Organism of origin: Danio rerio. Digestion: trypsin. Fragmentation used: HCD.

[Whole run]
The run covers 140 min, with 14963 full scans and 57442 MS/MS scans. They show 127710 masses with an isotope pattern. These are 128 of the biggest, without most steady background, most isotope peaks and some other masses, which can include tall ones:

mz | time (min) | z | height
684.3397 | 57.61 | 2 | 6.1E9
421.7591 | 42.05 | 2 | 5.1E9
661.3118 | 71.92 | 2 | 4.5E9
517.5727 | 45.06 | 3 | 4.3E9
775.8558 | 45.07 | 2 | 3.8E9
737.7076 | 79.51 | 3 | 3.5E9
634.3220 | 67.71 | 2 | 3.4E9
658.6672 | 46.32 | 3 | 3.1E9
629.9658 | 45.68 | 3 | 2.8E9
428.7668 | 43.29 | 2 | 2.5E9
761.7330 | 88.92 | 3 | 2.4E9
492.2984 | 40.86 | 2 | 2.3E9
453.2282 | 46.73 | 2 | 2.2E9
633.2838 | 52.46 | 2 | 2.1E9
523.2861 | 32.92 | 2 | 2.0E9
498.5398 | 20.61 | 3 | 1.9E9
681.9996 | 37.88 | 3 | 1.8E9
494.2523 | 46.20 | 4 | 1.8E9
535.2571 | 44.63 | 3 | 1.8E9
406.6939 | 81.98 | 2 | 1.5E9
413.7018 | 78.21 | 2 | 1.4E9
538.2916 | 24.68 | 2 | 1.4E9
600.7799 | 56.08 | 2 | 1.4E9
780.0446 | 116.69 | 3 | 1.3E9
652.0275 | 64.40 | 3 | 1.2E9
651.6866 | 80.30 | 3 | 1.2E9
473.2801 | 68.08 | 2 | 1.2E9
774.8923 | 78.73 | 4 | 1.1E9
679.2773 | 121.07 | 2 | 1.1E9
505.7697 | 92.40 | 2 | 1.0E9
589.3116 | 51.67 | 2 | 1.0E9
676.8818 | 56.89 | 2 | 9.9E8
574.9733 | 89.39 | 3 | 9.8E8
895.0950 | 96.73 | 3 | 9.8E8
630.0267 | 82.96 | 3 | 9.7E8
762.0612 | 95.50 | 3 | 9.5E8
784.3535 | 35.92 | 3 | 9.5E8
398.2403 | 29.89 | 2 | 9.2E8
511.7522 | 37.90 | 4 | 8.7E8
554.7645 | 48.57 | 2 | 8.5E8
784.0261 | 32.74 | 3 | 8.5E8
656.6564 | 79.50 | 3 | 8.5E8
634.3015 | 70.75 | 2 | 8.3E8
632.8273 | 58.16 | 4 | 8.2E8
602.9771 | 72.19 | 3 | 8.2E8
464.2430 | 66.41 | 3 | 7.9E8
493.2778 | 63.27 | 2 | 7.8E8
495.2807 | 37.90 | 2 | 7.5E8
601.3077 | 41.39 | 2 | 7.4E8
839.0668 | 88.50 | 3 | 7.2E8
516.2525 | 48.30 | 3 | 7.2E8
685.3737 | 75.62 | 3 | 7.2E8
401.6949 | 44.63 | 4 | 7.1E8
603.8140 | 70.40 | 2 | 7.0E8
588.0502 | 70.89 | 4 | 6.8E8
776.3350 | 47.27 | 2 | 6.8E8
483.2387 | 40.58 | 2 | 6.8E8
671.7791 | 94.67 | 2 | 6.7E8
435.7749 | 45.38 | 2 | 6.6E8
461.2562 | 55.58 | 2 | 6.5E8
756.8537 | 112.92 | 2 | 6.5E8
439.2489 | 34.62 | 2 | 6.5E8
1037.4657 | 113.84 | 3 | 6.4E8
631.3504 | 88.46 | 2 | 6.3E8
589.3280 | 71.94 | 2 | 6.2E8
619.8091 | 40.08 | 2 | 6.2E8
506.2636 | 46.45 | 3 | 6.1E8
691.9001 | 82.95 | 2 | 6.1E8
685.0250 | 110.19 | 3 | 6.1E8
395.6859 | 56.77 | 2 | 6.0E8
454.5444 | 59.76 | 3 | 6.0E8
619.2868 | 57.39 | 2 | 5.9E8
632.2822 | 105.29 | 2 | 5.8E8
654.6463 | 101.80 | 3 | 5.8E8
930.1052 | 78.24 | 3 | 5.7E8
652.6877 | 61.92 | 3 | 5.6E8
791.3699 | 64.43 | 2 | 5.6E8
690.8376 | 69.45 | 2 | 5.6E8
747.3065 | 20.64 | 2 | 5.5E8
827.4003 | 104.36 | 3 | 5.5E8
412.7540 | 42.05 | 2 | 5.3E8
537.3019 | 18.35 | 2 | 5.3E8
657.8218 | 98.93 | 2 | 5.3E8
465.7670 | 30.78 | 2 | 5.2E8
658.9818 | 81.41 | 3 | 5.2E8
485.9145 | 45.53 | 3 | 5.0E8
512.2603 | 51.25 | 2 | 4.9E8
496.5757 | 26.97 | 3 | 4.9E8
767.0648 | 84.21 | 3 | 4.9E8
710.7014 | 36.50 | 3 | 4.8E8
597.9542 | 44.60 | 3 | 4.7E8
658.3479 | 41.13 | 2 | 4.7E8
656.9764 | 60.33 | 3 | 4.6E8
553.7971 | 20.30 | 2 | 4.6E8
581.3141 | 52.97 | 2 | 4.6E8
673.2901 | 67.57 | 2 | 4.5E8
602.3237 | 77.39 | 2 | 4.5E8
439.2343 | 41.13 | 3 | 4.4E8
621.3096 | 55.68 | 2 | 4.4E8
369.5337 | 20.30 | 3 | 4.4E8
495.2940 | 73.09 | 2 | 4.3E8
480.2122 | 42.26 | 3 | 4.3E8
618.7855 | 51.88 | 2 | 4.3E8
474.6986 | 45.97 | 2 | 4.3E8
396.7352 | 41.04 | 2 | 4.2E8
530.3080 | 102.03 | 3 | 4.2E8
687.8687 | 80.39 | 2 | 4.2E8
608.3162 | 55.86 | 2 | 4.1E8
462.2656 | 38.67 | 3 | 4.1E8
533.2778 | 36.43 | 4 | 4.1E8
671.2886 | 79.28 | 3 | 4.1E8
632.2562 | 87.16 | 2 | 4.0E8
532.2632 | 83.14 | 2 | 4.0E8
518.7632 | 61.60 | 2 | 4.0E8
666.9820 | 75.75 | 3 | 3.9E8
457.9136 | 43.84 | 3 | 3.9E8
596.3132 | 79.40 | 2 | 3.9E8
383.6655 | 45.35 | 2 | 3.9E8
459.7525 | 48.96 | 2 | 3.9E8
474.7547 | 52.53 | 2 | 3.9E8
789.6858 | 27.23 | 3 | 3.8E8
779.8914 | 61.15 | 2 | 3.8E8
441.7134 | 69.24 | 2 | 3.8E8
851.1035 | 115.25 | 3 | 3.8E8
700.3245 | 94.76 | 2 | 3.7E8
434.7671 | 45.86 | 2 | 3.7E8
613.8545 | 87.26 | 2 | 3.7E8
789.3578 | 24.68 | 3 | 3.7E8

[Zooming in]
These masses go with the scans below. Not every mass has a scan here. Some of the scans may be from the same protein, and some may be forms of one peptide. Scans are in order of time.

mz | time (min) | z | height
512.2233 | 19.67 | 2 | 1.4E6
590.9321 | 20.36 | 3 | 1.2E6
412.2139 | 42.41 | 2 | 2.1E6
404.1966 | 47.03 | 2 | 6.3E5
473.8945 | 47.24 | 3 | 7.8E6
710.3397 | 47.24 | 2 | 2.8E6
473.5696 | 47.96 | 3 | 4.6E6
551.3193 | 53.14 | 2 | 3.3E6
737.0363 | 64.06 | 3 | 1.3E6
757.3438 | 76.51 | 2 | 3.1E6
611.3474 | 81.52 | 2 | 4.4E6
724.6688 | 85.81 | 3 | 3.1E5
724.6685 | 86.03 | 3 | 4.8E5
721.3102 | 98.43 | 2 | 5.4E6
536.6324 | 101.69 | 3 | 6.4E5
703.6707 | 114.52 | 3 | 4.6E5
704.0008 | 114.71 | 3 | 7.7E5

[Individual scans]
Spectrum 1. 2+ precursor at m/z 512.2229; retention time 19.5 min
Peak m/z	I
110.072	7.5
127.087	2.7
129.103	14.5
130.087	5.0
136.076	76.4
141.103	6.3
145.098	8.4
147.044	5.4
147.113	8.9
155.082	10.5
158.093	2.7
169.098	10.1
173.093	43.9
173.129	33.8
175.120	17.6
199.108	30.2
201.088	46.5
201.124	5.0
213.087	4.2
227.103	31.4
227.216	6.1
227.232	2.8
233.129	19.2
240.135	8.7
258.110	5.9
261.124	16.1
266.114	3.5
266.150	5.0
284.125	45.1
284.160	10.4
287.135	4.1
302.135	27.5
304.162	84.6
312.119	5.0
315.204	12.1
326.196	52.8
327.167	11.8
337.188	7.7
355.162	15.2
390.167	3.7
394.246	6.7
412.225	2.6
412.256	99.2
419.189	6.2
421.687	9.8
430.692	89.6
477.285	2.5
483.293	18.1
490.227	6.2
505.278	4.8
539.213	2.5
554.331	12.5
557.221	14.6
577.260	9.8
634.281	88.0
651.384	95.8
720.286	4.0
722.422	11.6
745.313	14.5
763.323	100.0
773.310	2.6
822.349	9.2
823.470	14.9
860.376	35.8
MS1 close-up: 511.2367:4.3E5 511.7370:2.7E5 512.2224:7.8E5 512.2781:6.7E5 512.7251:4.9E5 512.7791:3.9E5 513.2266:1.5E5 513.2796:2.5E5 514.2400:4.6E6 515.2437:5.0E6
Rank 1: YPEGSADER [near certain, 99%]
Identified fragments: 763.32 [y7]; 430.69 [y8^2]; 634.28 [y6]; 304.16 [y2]; 136.08 [Imm-Y]; 284.13 [int PEG]; 860.38 [y8]; 227.10 [int PE]; 199.11 [int PE-CO]; 233.13 [a2]; 175.12 [y1]; 261.12 [b2]; 557.22 [int PEGSAD]; 745.31 [y7-H2O]; 421.69 [y8-H2O^2]; 577.26 [y5]; 490.23 [y4]; 419.19 [y3]; 287.14 [y2-NH3]; 720.29 [b7]; 390.17 [b3]; 266.11 [int PEG-H2O]; 158.09 [y1-NH3]

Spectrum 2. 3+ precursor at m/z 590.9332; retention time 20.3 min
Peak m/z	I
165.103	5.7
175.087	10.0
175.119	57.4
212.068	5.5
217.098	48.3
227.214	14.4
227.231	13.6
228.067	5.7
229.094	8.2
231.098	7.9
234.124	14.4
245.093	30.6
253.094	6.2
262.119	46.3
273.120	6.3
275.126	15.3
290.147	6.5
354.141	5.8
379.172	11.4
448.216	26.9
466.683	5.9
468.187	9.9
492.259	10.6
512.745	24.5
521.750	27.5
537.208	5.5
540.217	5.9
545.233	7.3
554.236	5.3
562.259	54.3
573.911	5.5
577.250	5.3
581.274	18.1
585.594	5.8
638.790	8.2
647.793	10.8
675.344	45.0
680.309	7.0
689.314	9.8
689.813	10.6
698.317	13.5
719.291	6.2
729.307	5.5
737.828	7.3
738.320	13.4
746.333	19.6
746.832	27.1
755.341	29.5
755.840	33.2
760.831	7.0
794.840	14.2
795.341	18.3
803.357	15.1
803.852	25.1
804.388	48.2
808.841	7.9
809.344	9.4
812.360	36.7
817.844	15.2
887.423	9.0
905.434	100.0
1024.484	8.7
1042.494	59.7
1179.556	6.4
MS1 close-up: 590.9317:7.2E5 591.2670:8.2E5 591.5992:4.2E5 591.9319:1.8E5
Rank 1: FNNTDHHTELNGTDR [near certain, 99%]
Identified fragments: 905.43 [y8]; 1042.49 [y9]; 175.12 [y1]; 562.26 [y5]; 804.39 [y7]; 262.12 [b2]; 675.34 [y6]; 812.36 [y14^2]; 755.84 [y13^2 isotope]; 245.09 [b2-NH3]; 755.34 [y13^2]; 521.75 [y9^2]; 746.83 [y13-NH3^2]; 448.22 [y4]; 803.85 [y14-NH3^2]; 512.75 [y9-H2O^2]; 746.33 [y13-H2O^2]; 581.27 [y10-H2O^2]; 275.13 [int HH]; 803.36 [y14-H2O^2]; 234.12 [a2]; 698.32 [y12^2]; 647.79 [y11^2]; 689.81 [y12-H2O^2 isotope]; 468.19 [int NTDH]; 689.31 [y12-H2O^2]; 887.42 [y8-H2O]; 1024.48 [y9-H2O]; 638.79 [y11-H2O^2]; 229.09 [int NN]; 231.10 [int TE]; 545.23 [y5-NH3]; 290.15 [y2]; 1179.56 [y10]; 273.12 [y2-NH3]; 253.09 [int DH]; 540.22 [b9-NH3^2]; 354.14 [int TDH]

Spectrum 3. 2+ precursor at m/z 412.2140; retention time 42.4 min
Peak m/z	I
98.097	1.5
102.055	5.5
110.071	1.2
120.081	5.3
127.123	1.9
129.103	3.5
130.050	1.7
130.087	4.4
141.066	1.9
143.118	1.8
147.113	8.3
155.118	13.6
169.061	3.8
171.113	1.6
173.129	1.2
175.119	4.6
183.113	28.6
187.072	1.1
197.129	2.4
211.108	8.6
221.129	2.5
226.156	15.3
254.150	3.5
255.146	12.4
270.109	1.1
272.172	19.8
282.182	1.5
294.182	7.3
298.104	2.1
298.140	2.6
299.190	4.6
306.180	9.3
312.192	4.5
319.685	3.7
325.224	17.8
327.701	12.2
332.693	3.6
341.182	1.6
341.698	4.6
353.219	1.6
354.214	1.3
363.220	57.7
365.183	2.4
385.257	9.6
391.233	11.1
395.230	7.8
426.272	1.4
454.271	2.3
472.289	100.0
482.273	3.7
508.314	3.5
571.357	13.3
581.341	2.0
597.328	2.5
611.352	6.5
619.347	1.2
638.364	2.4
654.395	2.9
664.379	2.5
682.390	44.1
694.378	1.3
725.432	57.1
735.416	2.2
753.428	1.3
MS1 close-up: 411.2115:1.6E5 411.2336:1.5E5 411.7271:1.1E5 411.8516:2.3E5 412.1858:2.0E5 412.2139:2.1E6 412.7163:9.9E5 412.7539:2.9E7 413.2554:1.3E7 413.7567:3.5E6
Rank 1: EGELTFK [very likely, 90%]
Identified fragments: 147.11 [y1]; 395.23 [y3]; 294.18 [y2]; 102.06 [a1]; 120.08 [Imm-F]; 130.09 [y1-NH3]; 169.06 [b2-H2O]; 129.10 [y1-H2O]; 508.31 [y4]; 298.10 [b3-H2O]; 694.38 [y6]; 619.35 [y5-H2O]; 187.07 [b2]

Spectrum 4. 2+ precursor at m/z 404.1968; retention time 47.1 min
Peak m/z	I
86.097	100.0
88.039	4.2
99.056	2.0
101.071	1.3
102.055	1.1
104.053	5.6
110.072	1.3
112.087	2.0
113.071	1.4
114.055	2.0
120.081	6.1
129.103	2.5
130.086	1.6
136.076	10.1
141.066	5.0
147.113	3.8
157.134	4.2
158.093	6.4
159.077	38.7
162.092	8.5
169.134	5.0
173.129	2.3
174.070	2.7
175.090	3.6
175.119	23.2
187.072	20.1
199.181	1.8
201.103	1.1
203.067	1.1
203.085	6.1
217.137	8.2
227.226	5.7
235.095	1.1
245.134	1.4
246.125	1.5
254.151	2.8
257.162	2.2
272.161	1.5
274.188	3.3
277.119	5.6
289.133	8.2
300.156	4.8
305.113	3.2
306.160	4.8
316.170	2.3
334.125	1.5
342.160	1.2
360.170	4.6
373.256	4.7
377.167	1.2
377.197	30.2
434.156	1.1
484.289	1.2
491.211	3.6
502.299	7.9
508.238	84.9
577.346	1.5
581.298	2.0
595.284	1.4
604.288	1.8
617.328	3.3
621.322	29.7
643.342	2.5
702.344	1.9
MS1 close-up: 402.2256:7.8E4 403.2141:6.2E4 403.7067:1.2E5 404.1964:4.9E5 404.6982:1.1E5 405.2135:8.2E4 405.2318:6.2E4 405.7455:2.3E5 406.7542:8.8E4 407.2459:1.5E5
Rank 1: DAIMAMR [near certain, 99%]
Identified fragments: 86.10 [Imm-L/I]; 508.24 [y4]; 159.08 [a2]; 377.20 [y3]; 621.32 [y5]; 175.12 [y1]; 187.07 [b2]; 289.13 [y2-NH3]; 217.14 [int IM-CO]; 158.09 [y1-NH3]; 203.09 [int MA]; 104.05 [Imm-M]; 300.16 [b3]; 306.16 [y2]; 360.17 [y3-NH3]; 88.04 [a1]; 491.21 [y4-NH3]; 175.09 [int MA-CO]; 316.17 [int AIM]; 112.09 [Imm-R-NH3]; 272.16 [a3]; 334.13 [int MAM]; 245.13 [int IM]

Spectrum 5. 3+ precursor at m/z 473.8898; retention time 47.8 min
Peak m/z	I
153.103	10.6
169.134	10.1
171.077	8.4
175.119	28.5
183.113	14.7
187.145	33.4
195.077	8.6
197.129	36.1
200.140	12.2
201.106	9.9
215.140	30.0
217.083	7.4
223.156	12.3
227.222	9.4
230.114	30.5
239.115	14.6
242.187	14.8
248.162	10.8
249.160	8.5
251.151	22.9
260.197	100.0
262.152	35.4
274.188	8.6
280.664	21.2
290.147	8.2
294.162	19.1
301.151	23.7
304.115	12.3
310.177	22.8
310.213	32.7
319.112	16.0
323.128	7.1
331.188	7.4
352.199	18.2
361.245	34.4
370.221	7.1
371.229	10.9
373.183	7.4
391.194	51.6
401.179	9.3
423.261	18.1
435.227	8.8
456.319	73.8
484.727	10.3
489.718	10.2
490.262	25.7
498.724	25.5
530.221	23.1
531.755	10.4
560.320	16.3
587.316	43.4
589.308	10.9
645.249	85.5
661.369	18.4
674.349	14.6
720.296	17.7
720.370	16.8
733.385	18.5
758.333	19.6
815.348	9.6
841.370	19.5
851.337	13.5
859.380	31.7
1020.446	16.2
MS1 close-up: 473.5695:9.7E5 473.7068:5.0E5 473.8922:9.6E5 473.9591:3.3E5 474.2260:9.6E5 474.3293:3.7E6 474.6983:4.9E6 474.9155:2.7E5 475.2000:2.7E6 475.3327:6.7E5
Rank 1: DEREDITHNYK [near certain, 99%]
Identified fragments: 645.25 [b5]; 859.38 [b7]; 498.72 [b8^2]; 530.22 [b4]; 310.18 [y2]; 758.33 [b6]; 841.37 [b7-H2O]; 489.72 [b8-H2O^2]; 401.18 [b3]; 217.08 [a2]; 373.18 [a3]; 323.13 [b5^2]

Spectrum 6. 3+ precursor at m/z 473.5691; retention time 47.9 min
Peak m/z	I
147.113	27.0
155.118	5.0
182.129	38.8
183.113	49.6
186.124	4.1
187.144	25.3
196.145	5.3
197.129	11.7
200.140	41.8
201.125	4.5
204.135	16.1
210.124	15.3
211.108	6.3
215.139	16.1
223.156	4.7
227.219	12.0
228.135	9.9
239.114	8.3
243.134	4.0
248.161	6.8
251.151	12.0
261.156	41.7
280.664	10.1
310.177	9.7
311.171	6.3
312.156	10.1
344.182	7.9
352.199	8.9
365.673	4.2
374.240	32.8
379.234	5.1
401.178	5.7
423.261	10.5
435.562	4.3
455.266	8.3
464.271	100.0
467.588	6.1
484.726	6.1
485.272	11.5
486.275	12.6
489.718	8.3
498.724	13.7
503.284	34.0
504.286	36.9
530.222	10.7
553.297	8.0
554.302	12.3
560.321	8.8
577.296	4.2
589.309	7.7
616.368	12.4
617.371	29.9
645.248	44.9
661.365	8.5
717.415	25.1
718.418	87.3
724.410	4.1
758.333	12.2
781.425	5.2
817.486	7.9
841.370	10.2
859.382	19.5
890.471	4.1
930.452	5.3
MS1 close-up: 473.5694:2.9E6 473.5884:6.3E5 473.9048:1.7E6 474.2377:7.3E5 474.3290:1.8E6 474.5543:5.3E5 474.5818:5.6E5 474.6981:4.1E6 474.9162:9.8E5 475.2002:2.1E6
Rank 1: DEREDITHLYK [near certain, 99%]
Identified fragments: 645.25 [b5]; 147.11 [y1]; 859.38 [b7]; 498.72 [b8^2]; 758.33 [b6]; 530.22 [b4]; 423.26 [y3]; 841.37 [b7-H2O]; 280.66 [y4^2]; 310.18 [y2]; 560.32 [y4]; 661.37 [y5]; 489.72 [b8-H2O^2]; 401.18 [b3]
Probable co-eluting peptide: QVTLELGGK, charge 2, m/z 472.77; its peaks: 204.14 [y2]; 228.14 [b2]; 261.16 [y3]; 374.24 [y4]; 503.28 [y5]; 616.37 [y6]; 717.42 [y7]

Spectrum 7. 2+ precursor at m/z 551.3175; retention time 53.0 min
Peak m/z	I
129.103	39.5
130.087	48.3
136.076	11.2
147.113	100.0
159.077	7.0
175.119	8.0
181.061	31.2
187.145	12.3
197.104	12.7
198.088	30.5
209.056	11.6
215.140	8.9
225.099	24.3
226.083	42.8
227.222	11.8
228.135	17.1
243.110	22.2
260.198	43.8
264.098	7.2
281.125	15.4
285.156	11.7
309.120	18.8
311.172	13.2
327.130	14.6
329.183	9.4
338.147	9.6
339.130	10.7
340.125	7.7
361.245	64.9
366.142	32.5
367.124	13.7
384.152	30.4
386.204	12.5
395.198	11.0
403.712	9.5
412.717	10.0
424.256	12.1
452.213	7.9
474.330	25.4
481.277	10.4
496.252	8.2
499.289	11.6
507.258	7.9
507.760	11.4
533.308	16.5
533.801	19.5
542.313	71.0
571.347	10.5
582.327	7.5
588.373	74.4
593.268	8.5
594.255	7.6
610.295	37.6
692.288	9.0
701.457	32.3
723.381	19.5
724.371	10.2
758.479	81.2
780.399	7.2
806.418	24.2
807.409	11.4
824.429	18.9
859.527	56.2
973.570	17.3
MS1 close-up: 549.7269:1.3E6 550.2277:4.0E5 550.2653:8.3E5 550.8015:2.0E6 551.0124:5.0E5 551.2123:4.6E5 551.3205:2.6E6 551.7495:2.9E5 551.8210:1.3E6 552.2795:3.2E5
Rank 1: QNTGLNITIK [near certain, 99%]
Identified fragments: 147.11 [y1]; 758.48 [y7]; 588.37 [y5]; 542.31 [precursor-H2O^2]; 361.25 [y3]; 859.53 [y8]; 130.09 [y1-NH3]; 260.20 [y2]; 226.08 [b2-NH3]; 129.10 [y1-H2O]; 610.30 [b6-H2O]; 701.46 [y6]; 384.15 [b4-NH3]; 474.33 [y4]; 225.10 [b2-H2O]; 243.11 [b2]; 723.38 [b7-H2O]; 824.43 [b8-H2O]; 973.57 [y9]; 228.14 [int LN]; 327.13 [b3-NH3]; 311.17 [int NIT-H2O]; 386.20 [int NTGL]; 187.15 [int IT-CO]; 285.16 [int GLN]; 571.35 [y5-NH3]; 724.37 [b7-NH3]; 329.18 [int NIT]; 215.14 [int IT]; 496.25 [b5-H2O]; 159.08 [int TG]

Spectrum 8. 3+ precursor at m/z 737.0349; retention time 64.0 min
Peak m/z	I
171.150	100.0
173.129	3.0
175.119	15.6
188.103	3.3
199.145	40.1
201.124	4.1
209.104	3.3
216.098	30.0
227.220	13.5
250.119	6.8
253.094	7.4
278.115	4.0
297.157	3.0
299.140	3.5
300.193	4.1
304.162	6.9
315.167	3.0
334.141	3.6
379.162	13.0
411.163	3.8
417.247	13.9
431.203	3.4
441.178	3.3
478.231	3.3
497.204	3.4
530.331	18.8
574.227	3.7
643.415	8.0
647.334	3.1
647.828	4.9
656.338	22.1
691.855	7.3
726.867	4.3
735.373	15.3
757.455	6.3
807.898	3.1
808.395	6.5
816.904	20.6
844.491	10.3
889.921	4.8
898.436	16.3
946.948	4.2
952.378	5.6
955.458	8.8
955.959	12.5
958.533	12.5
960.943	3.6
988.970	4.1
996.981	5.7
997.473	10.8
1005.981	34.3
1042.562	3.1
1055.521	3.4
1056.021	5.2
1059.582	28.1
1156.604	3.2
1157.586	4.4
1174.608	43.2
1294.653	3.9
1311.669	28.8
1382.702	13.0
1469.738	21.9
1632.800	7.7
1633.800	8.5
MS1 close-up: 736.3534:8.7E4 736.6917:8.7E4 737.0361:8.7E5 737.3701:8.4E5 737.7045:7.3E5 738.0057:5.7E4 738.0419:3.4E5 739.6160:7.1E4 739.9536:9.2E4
Rank 1: VVTNYYSAHDTNSNLLIER [near certain, 99%]
Identified fragments: 171.15 [a2]; 1174.61 [y10]; 199.15 [b2]; 1005.98 [y17^2]; 216.10 [int TN]; 1311.67 [y11]; 1059.58 [y9]; 656.34 [y11^2]; 1469.74 [y13]; 816.90 [y14^2]; 530.33 [y4]; 898.44 [b8]; 175.12 [y1]; 735.37 [y13^2]; 417.25 [y3]; 1382.70 [y12]; 379.16 [int TNY]; 955.96 [y16^2 isotope]; 958.53 [y8]; 997.47 [y17-NH3^2]; 844.49 [y7]; 955.46 [y16^2]; 1633.80 [y14 isotope]; 643.42 [y5]; 1632.80 [y14]; 253.09 [int HD]; 691.86 [y12^2]; 304.16 [y2]; 250.12 [int NY-CO]; 808.40 [y14-NH3^2]; 757.46 [y6]; 996.98 [y17-H2O^2]; 1056.02 [y18^2 isotope]; 647.83 [y11-NH3^2]; 889.92 [y15-NH3^2]; 1157.59 [y10-NH3]; 946.95 [y16-NH3^2]; 201.12 [int VT]; 300.19 [b3]; 278.12 [int NY]; 1294.65 [y11-NH3]; 411.16 [int SAHD]; 1055.52 [y18^2]; 209.10 [int AH]; 478.23 [int VTNY]; 188.10 [int TN-CO]; 441.18 [int NYY]; 1156.60 [y10-H2O]; 807.90 [y14-H2O^2]; 647.33 [y11-H2O^2]; 1042.56 [y9-NH3]; 173.13 [int VT-CO]; 315.17 [int VTN]; 297.16 [int VTN-H2O]

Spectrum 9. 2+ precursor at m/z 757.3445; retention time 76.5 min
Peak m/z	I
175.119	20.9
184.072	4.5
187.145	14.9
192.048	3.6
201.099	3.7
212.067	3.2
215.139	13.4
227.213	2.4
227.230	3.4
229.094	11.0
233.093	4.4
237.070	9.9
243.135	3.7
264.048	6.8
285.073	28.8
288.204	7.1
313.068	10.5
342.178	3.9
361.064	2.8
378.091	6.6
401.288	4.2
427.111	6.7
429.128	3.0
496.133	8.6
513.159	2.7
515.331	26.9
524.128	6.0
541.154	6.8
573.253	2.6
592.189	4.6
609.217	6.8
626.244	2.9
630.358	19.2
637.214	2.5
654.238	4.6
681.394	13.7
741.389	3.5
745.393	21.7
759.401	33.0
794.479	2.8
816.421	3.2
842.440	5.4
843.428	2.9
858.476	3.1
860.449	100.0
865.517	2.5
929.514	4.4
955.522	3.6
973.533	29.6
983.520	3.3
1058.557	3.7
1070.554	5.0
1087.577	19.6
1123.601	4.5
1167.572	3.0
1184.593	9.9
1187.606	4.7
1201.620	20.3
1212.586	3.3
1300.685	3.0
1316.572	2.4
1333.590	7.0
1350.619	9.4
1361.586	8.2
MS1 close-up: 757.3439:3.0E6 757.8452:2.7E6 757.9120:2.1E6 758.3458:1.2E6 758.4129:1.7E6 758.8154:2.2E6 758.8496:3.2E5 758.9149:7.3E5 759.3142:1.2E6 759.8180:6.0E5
Rank 1: YC[+45.9877]NNLTEDNLIR [very likely, 90%]
Identified fragments: 860.45 [y7]; 759.40 [y6]; 973.53 [y8]; 285.07 [a2]; 515.33 [y4]; 175.12 [y1]; 1201.62 [y10]; 1087.58 [y9]; 630.36 [y5]; 187.15 [int LT-CO]; 215.14 [int LT]; 229.09 [int NN]; 313.07 [b2]; 1184.59 [y10-NH3]; 1350.62 [y11]; 288.20 [y2]; 1333.59 [y11-NH3]; 264.05 [int C[+45.9877]N]; 541.15 [b4]; 427.11 [b3]; 378.09 [int C[+45.9877]NN]; 524.13 [b4-NH3]; 842.44 [y7-H2O]; 1070.55 [y9-NH3]; 654.24 [b5]; 401.29 [y3]; 342.18 [int NNL]; 201.10 [int NN-CO]; 955.52 [y8-H2O]; 741.39 [y6-H2O]; 843.43 [y7-NH3]; 626.24 [a5]; 513.16 [a4]; 637.21 [b5-NH3]

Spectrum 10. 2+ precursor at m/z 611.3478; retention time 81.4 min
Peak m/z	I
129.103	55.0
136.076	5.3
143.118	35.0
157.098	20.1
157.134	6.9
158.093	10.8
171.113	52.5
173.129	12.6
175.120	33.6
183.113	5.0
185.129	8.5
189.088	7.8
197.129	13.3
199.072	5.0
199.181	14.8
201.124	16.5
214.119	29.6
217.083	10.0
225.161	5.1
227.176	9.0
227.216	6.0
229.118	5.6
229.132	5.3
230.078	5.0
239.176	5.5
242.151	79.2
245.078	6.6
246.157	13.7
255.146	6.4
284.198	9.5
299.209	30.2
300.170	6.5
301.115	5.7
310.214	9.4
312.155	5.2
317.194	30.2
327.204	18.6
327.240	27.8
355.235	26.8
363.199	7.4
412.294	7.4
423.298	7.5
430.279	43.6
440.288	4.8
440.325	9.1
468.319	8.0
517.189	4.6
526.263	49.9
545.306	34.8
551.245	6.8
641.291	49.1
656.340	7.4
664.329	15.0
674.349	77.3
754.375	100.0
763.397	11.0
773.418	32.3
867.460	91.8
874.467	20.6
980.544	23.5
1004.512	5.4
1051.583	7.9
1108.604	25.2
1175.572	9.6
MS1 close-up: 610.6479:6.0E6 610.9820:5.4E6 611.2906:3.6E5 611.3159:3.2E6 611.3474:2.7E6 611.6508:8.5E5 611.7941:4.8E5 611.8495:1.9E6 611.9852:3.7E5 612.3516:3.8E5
Rank 1: LGALLIDYSTR [near certain, 99%]
Identified fragments: 754.38 [y6]; 867.46 [y7]; 242.15 [b3]; 171.11 [b2]; 526.26 [y4]; 641.29 [y5]; 143.12 [a2]; 175.12 [y1]; 327.24 [a4]; 355.24 [b4]; 1108.60 [y10]; 980.54 [y8]; 201.12 [int ID-CO]; 199.18 [int LL-CO]; 158.09 [y1-NH3]; 440.33 [a5]; 227.18 [int LL]; 185.13 [int AL]; 468.32 [b5]; 1051.58 [y9]; 189.09 [int ST]; 363.20 [y3]; 157.13 [int AL-CO]; 229.12 [int ID]; 136.08 [Imm-Y]
Probable co-eluting peptide: GVGIISEGNETVEDIAAR, charge 3, m/z 610.65; its peaks: 157.10 [b2]; 214.12 [b3]; 246.16 [y2]; 317.19 [y3]; 327.20 [b4]; 430.28 [y4]; 440.29 [b5]; 545.31 [y5]; 674.35 [y6]; 773.42 [y7]; 874.47 [y8]

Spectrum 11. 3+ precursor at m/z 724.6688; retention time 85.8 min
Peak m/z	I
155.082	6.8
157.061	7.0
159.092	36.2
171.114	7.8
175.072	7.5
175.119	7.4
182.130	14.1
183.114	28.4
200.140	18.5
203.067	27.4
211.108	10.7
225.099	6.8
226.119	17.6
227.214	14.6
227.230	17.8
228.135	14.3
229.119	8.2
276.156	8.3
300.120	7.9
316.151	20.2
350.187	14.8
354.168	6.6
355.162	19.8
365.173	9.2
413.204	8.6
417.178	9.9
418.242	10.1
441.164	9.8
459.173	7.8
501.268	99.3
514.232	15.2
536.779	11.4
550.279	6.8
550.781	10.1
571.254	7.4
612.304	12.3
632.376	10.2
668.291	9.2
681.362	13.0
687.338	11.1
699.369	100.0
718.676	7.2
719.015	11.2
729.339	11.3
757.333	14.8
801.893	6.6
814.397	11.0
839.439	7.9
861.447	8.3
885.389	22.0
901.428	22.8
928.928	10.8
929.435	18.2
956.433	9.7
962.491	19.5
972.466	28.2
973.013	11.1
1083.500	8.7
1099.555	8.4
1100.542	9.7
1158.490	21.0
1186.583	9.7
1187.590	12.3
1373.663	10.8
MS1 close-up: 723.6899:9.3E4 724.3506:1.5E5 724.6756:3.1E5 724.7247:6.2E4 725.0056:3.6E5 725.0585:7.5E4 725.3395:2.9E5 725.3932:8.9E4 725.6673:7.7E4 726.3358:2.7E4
Rank 1: SDLPPGFDGWQASDPTPQEK [near certain, 99%]
Identified fragments: 699.37 [y6]; 501.27 [y4]; 159.09 [Imm-W]; 972.47 [y9]; 203.07 [b2]; 901.43 [y8]; 316.15 [b3]; 355.16 [int PQE]; 929.44 [y17^2 isotope]; 226.12 [int PQ]; 514.23 [int PPGFD]; 350.19 [y6^2]; 681.36 [y6-H2O]; 814.40 [y7]; 928.93 [y17^2]; 417.18 [int PGFD]; 1083.50 [y10-NH3]; 413.20 [b4]; 276.16 [y2]; 229.12 [int DL]; 300.12 [int SDP]; 175.07 [a2]; 571.25 [int PPGFDG]; 155.08 [int PG]

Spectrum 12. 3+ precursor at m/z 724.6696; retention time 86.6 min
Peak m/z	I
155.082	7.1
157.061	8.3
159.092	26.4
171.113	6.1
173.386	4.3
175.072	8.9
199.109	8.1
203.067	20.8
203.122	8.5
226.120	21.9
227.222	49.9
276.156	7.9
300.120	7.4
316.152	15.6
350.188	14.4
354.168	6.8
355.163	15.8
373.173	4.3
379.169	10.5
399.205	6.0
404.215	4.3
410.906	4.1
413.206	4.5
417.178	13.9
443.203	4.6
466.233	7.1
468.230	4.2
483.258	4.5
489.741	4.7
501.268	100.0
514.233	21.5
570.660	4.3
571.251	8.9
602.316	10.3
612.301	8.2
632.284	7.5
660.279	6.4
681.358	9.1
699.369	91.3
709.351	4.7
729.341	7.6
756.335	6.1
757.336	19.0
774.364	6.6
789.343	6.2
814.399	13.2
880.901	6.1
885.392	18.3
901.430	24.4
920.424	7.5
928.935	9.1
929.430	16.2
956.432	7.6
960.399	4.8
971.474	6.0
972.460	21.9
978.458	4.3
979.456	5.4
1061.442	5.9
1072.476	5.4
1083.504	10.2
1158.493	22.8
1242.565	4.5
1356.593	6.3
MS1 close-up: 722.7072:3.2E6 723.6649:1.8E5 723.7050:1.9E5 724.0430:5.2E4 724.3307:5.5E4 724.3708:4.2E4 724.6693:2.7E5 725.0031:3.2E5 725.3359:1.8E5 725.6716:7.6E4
The same precursor as scan 11. Shared peaks include that scan's y2, y4, y6, y6^2, y7, y8, y9 and y17^2.
Rank 1: SDLPPGFDGWQASDPTPQEK [near certain, 99%]
Identified fragments: 501.27 [y4]; 699.37 [y6]; 159.09 [Imm-W]; 901.43 [y8]; 226.12 [int PQ]; 972.46 [y9]; 514.23 [int PPGFD]; 203.07 [b2]; 929.43 [y17^2 isotope]; 355.16 [int PQE]; 316.15 [b3]; 350.19 [y6^2]; 417.18 [int PGFD]; 814.40 [y7]; 602.32 [y5]; 1083.50 [y10-NH3]; 681.36 [y6-H2O]; 928.94 [y17^2]; 175.07 [a2]; 571.25 [int PPGFDG]; 199.11 [int PT]; 276.16 [y2]; 920.42 [y17-NH3^2]; 300.12 [int SDP]; 155.08 [int PG]; 660.28 [int PGFDGW]; 171.11 [int PT-CO]; 399.21 [int PPGF]; 1072.48 [b10]; 443.20 [int GWQA]; 483.26 [y4-H2O]; 413.21 [b4]; 404.22 [y3]

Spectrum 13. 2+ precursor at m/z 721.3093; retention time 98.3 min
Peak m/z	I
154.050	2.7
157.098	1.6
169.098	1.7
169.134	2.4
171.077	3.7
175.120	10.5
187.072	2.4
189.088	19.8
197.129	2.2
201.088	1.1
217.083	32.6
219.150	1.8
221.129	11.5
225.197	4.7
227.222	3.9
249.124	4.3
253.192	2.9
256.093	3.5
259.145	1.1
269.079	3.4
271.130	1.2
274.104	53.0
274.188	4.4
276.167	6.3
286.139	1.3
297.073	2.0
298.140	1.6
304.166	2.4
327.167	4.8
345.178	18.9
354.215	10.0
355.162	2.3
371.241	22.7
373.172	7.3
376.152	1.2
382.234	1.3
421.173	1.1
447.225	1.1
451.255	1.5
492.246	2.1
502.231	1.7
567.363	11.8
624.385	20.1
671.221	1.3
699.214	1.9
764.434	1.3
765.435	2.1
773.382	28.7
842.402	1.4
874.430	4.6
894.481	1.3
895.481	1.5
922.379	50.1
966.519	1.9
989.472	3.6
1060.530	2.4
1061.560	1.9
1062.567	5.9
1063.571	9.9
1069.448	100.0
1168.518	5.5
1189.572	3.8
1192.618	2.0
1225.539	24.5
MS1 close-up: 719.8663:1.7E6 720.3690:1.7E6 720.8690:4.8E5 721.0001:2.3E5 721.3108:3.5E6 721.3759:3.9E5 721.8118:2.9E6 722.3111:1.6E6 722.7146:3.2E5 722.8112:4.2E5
Rank 1: SEGVFC[+45.9877]C[+45.9877]GPVPVR [very likely, 90%]
Identified fragments: 1069.45 [y9]; 274.10 [b3]; 922.38 [y8]; 217.08 [b2]; 773.38 [y7]; 1225.54 [y11]; 371.24 [y3]; 624.39 [y6]; 189.09 [a2]; 345.18 [a4]; 567.36 [y5]; 175.12 [y1]; 354.22 [y3-NH3]; 373.17 [b4]; 1168.52 [y10]; 274.19 [y2]; 256.09 [b3-H2O]; 269.08 [int FC[+45.9877]-CO]; 187.07 [int EG]; 169.13 [int PV-CO]; 304.17 [int GVF]; 355.16 [b4-H2O]; 197.13 [int PV]; 297.07 [int FC[+45.9877]]; 502.23 [b5-H2O]; 157.10 [int GV]; 286.14 [int EGV]

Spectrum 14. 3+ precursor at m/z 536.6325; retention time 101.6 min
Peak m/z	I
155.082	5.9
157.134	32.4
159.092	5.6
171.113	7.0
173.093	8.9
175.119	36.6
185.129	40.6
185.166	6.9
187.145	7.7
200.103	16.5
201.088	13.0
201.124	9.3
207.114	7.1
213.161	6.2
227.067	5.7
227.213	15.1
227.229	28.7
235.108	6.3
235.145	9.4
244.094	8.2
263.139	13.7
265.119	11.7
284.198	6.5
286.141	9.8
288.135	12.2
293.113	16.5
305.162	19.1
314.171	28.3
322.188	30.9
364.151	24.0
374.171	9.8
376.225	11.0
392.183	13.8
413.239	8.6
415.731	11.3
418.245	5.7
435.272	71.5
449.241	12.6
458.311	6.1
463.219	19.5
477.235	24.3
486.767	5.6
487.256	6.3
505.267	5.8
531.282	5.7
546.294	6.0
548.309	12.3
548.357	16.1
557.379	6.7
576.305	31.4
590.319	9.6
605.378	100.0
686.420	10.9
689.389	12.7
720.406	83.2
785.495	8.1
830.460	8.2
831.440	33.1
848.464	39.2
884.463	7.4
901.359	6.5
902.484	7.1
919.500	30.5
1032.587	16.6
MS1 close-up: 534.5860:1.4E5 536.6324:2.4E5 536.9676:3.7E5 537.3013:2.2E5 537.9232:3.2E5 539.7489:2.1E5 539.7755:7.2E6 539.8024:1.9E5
Rank 1: LAEYVLAQDGIIFR [near certain, 99%]
Identified fragments: 605.38 [y5]; 720.41 [y6]; 435.27 [y3]; 185.13 [b2]; 848.46 [y7]; 175.12 [y1]; 831.44 [y7-NH3]; 157.13 [a2]; 576.31 [b5]; 322.19 [y2]; 919.50 [y8]; 314.17 [b3]; 477.24 [b4]; 364.15 [int AEY]; 463.22 [int AEYV]; 305.16 [y2-NH3]; 1032.59 [y9]; 200.10 [int AQ]; 293.11 [int EY]; 548.36 [y4]; 392.18 [int EYV]; 263.14 [int YV]; 201.09 [int AE]; 689.39 [b6]; 449.24 [a4]; 548.31 [a5]; 265.12 [int EY-CO]; 415.73 [y7-H2O^2]; 376.23 [int YVL]; 286.14 [int DGI]; 374.17 [int EYV-H2O]; 235.15 [int YV-CO]; 173.09 [int AE-CO]; 244.09 [int QD]; 830.46 [y7-H2O]; 902.48 [y8-NH3]; 171.11 [int GI]; 185.17 [int VL-CO]; 284.20 [int VLA]; 213.16 [int VL]; 505.27 [int EYVL]; 418.25 [y3-NH3]

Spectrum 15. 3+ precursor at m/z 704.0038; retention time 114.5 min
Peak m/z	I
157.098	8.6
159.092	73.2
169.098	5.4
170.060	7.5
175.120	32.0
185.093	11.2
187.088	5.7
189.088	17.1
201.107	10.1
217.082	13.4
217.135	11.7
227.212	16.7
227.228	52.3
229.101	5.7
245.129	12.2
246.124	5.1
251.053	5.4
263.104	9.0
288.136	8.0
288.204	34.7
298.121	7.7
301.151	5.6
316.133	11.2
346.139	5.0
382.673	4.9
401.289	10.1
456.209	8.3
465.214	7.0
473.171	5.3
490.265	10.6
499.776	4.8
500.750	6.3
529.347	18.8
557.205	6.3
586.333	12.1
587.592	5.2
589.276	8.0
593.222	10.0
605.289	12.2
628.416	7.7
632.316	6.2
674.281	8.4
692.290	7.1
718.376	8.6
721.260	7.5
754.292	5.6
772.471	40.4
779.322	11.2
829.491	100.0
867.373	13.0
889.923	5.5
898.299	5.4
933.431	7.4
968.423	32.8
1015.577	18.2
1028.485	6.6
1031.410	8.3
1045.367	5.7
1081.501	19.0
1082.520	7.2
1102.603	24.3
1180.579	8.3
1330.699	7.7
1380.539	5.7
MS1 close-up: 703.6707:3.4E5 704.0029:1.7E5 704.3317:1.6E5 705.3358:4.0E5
Rank 1: DTFDGGVSPMSWGGSVQILR picked at isotope +1 [very likely, 90%]
Identified fragments: 829.49 [y8]; 159.09 [Imm-W]; 772.47 [y7]; 288.20 [y2]; 175.12 [y1]; 1102.60 [y10]; 529.35 [y4]; 1015.58 [y9]; 189.09 [a2]; 217.08 [b2]; 316.13 [int SPM]; 779.32 [b8]; 185.09 [int SP]; 401.29 [y3]; 201.11 [int PM-CO]; 593.22 [b6]; 263.10 [int FD]; 157.10 [int GV]; 674.28 [b7-H2O]; 1330.70 [y12]; 298.12 [int SPM-H2O]; 628.42 [y5]; 692.29 [b7]; 229.10 [int PM]; 301.15 [int GGVS]; 346.14 [b3-H2O]; 499.78 [y9-NH3^2]

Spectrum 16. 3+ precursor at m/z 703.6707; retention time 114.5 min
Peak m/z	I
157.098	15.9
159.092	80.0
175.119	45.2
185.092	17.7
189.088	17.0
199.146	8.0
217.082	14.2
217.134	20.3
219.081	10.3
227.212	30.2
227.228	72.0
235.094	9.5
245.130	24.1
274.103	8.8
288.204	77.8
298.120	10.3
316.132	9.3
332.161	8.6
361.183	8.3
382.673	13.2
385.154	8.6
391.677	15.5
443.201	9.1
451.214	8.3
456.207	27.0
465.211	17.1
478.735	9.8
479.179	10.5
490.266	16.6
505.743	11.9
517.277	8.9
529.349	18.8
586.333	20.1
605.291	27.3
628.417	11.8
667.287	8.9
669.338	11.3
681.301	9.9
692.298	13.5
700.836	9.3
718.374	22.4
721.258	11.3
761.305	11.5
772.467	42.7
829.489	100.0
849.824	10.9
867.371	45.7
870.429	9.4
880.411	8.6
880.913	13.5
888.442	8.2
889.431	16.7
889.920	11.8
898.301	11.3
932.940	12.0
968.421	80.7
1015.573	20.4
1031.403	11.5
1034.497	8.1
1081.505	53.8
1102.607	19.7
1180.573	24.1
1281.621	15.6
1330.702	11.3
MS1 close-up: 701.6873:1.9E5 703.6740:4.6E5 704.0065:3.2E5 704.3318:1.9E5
Rank 1: DTFDGGVSPMSWGGSVQILR [very likely, 90%]
Identified fragments: 829.49 [y8]; 159.09 [Imm-W]; 288.20 [y2]; 175.12 [y1]; 772.47 [y7]; 1015.57 [y9]; 1102.61 [y10]; 529.35 [y4]; 189.09 [a2]; 217.08 [b2]; 692.30 [b7]; 628.42 [y5]; 761.31 [b8-H2O]; 1330.70 [y12]; 479.18 [b4]; 298.12 [int SPM-H2O]; 316.13 [int SPM]

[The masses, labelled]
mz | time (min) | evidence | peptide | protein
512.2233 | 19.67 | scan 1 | YPEGSADER | tgm2b
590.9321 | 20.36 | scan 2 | FNNTDHHTELNGTDR | tgm2b
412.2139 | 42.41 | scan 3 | EGELTFK | tgm2b
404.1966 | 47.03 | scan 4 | DAIMAMR | tgm2b
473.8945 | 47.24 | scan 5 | DEREDITHNYK | a variant or close relative of tgm2b
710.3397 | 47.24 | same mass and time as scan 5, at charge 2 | DEREDITHNYK | a variant or close relative of tgm2b
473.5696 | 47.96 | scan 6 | DEREDITHLYK | tgm2b
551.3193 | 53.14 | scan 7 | QNTGLNITIK | tgm2b
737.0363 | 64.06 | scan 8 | VVTNYYSAHDTNSNLLIER | tgm2b
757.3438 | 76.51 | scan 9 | YC[+45.9877]NNLTEDNLIR | tgm2b
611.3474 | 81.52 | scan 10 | LGALLIDYSTR | tgm2b
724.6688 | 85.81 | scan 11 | SDLPPGFDGWQASDPTPQEK | tgm2b
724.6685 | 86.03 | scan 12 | SDLPPGFDGWQASDPTPQEK | tgm2b
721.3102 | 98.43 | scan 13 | SEGVFC[+45.9877]C[+45.9877]GPVPVR | tgm2b
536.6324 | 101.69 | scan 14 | LAEYVLAQDGIIFR | tgm2b
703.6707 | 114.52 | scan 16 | DTFDGGVSPMSWGGSVQILR | tgm2b
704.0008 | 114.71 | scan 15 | DTFDGGVSPMSWGGSVQILR picked at isotope +1 | tgm2b

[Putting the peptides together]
- Scans 1, 2, 3, 4, 5, 6, 7, 8, 9, 10, 11, 12, 13, 14, 15 and 16: 14 peptides of Protein-glutamine gamma-glutamyltransferase 2 (tgm2b, Q1ECX3) or of its close relatives.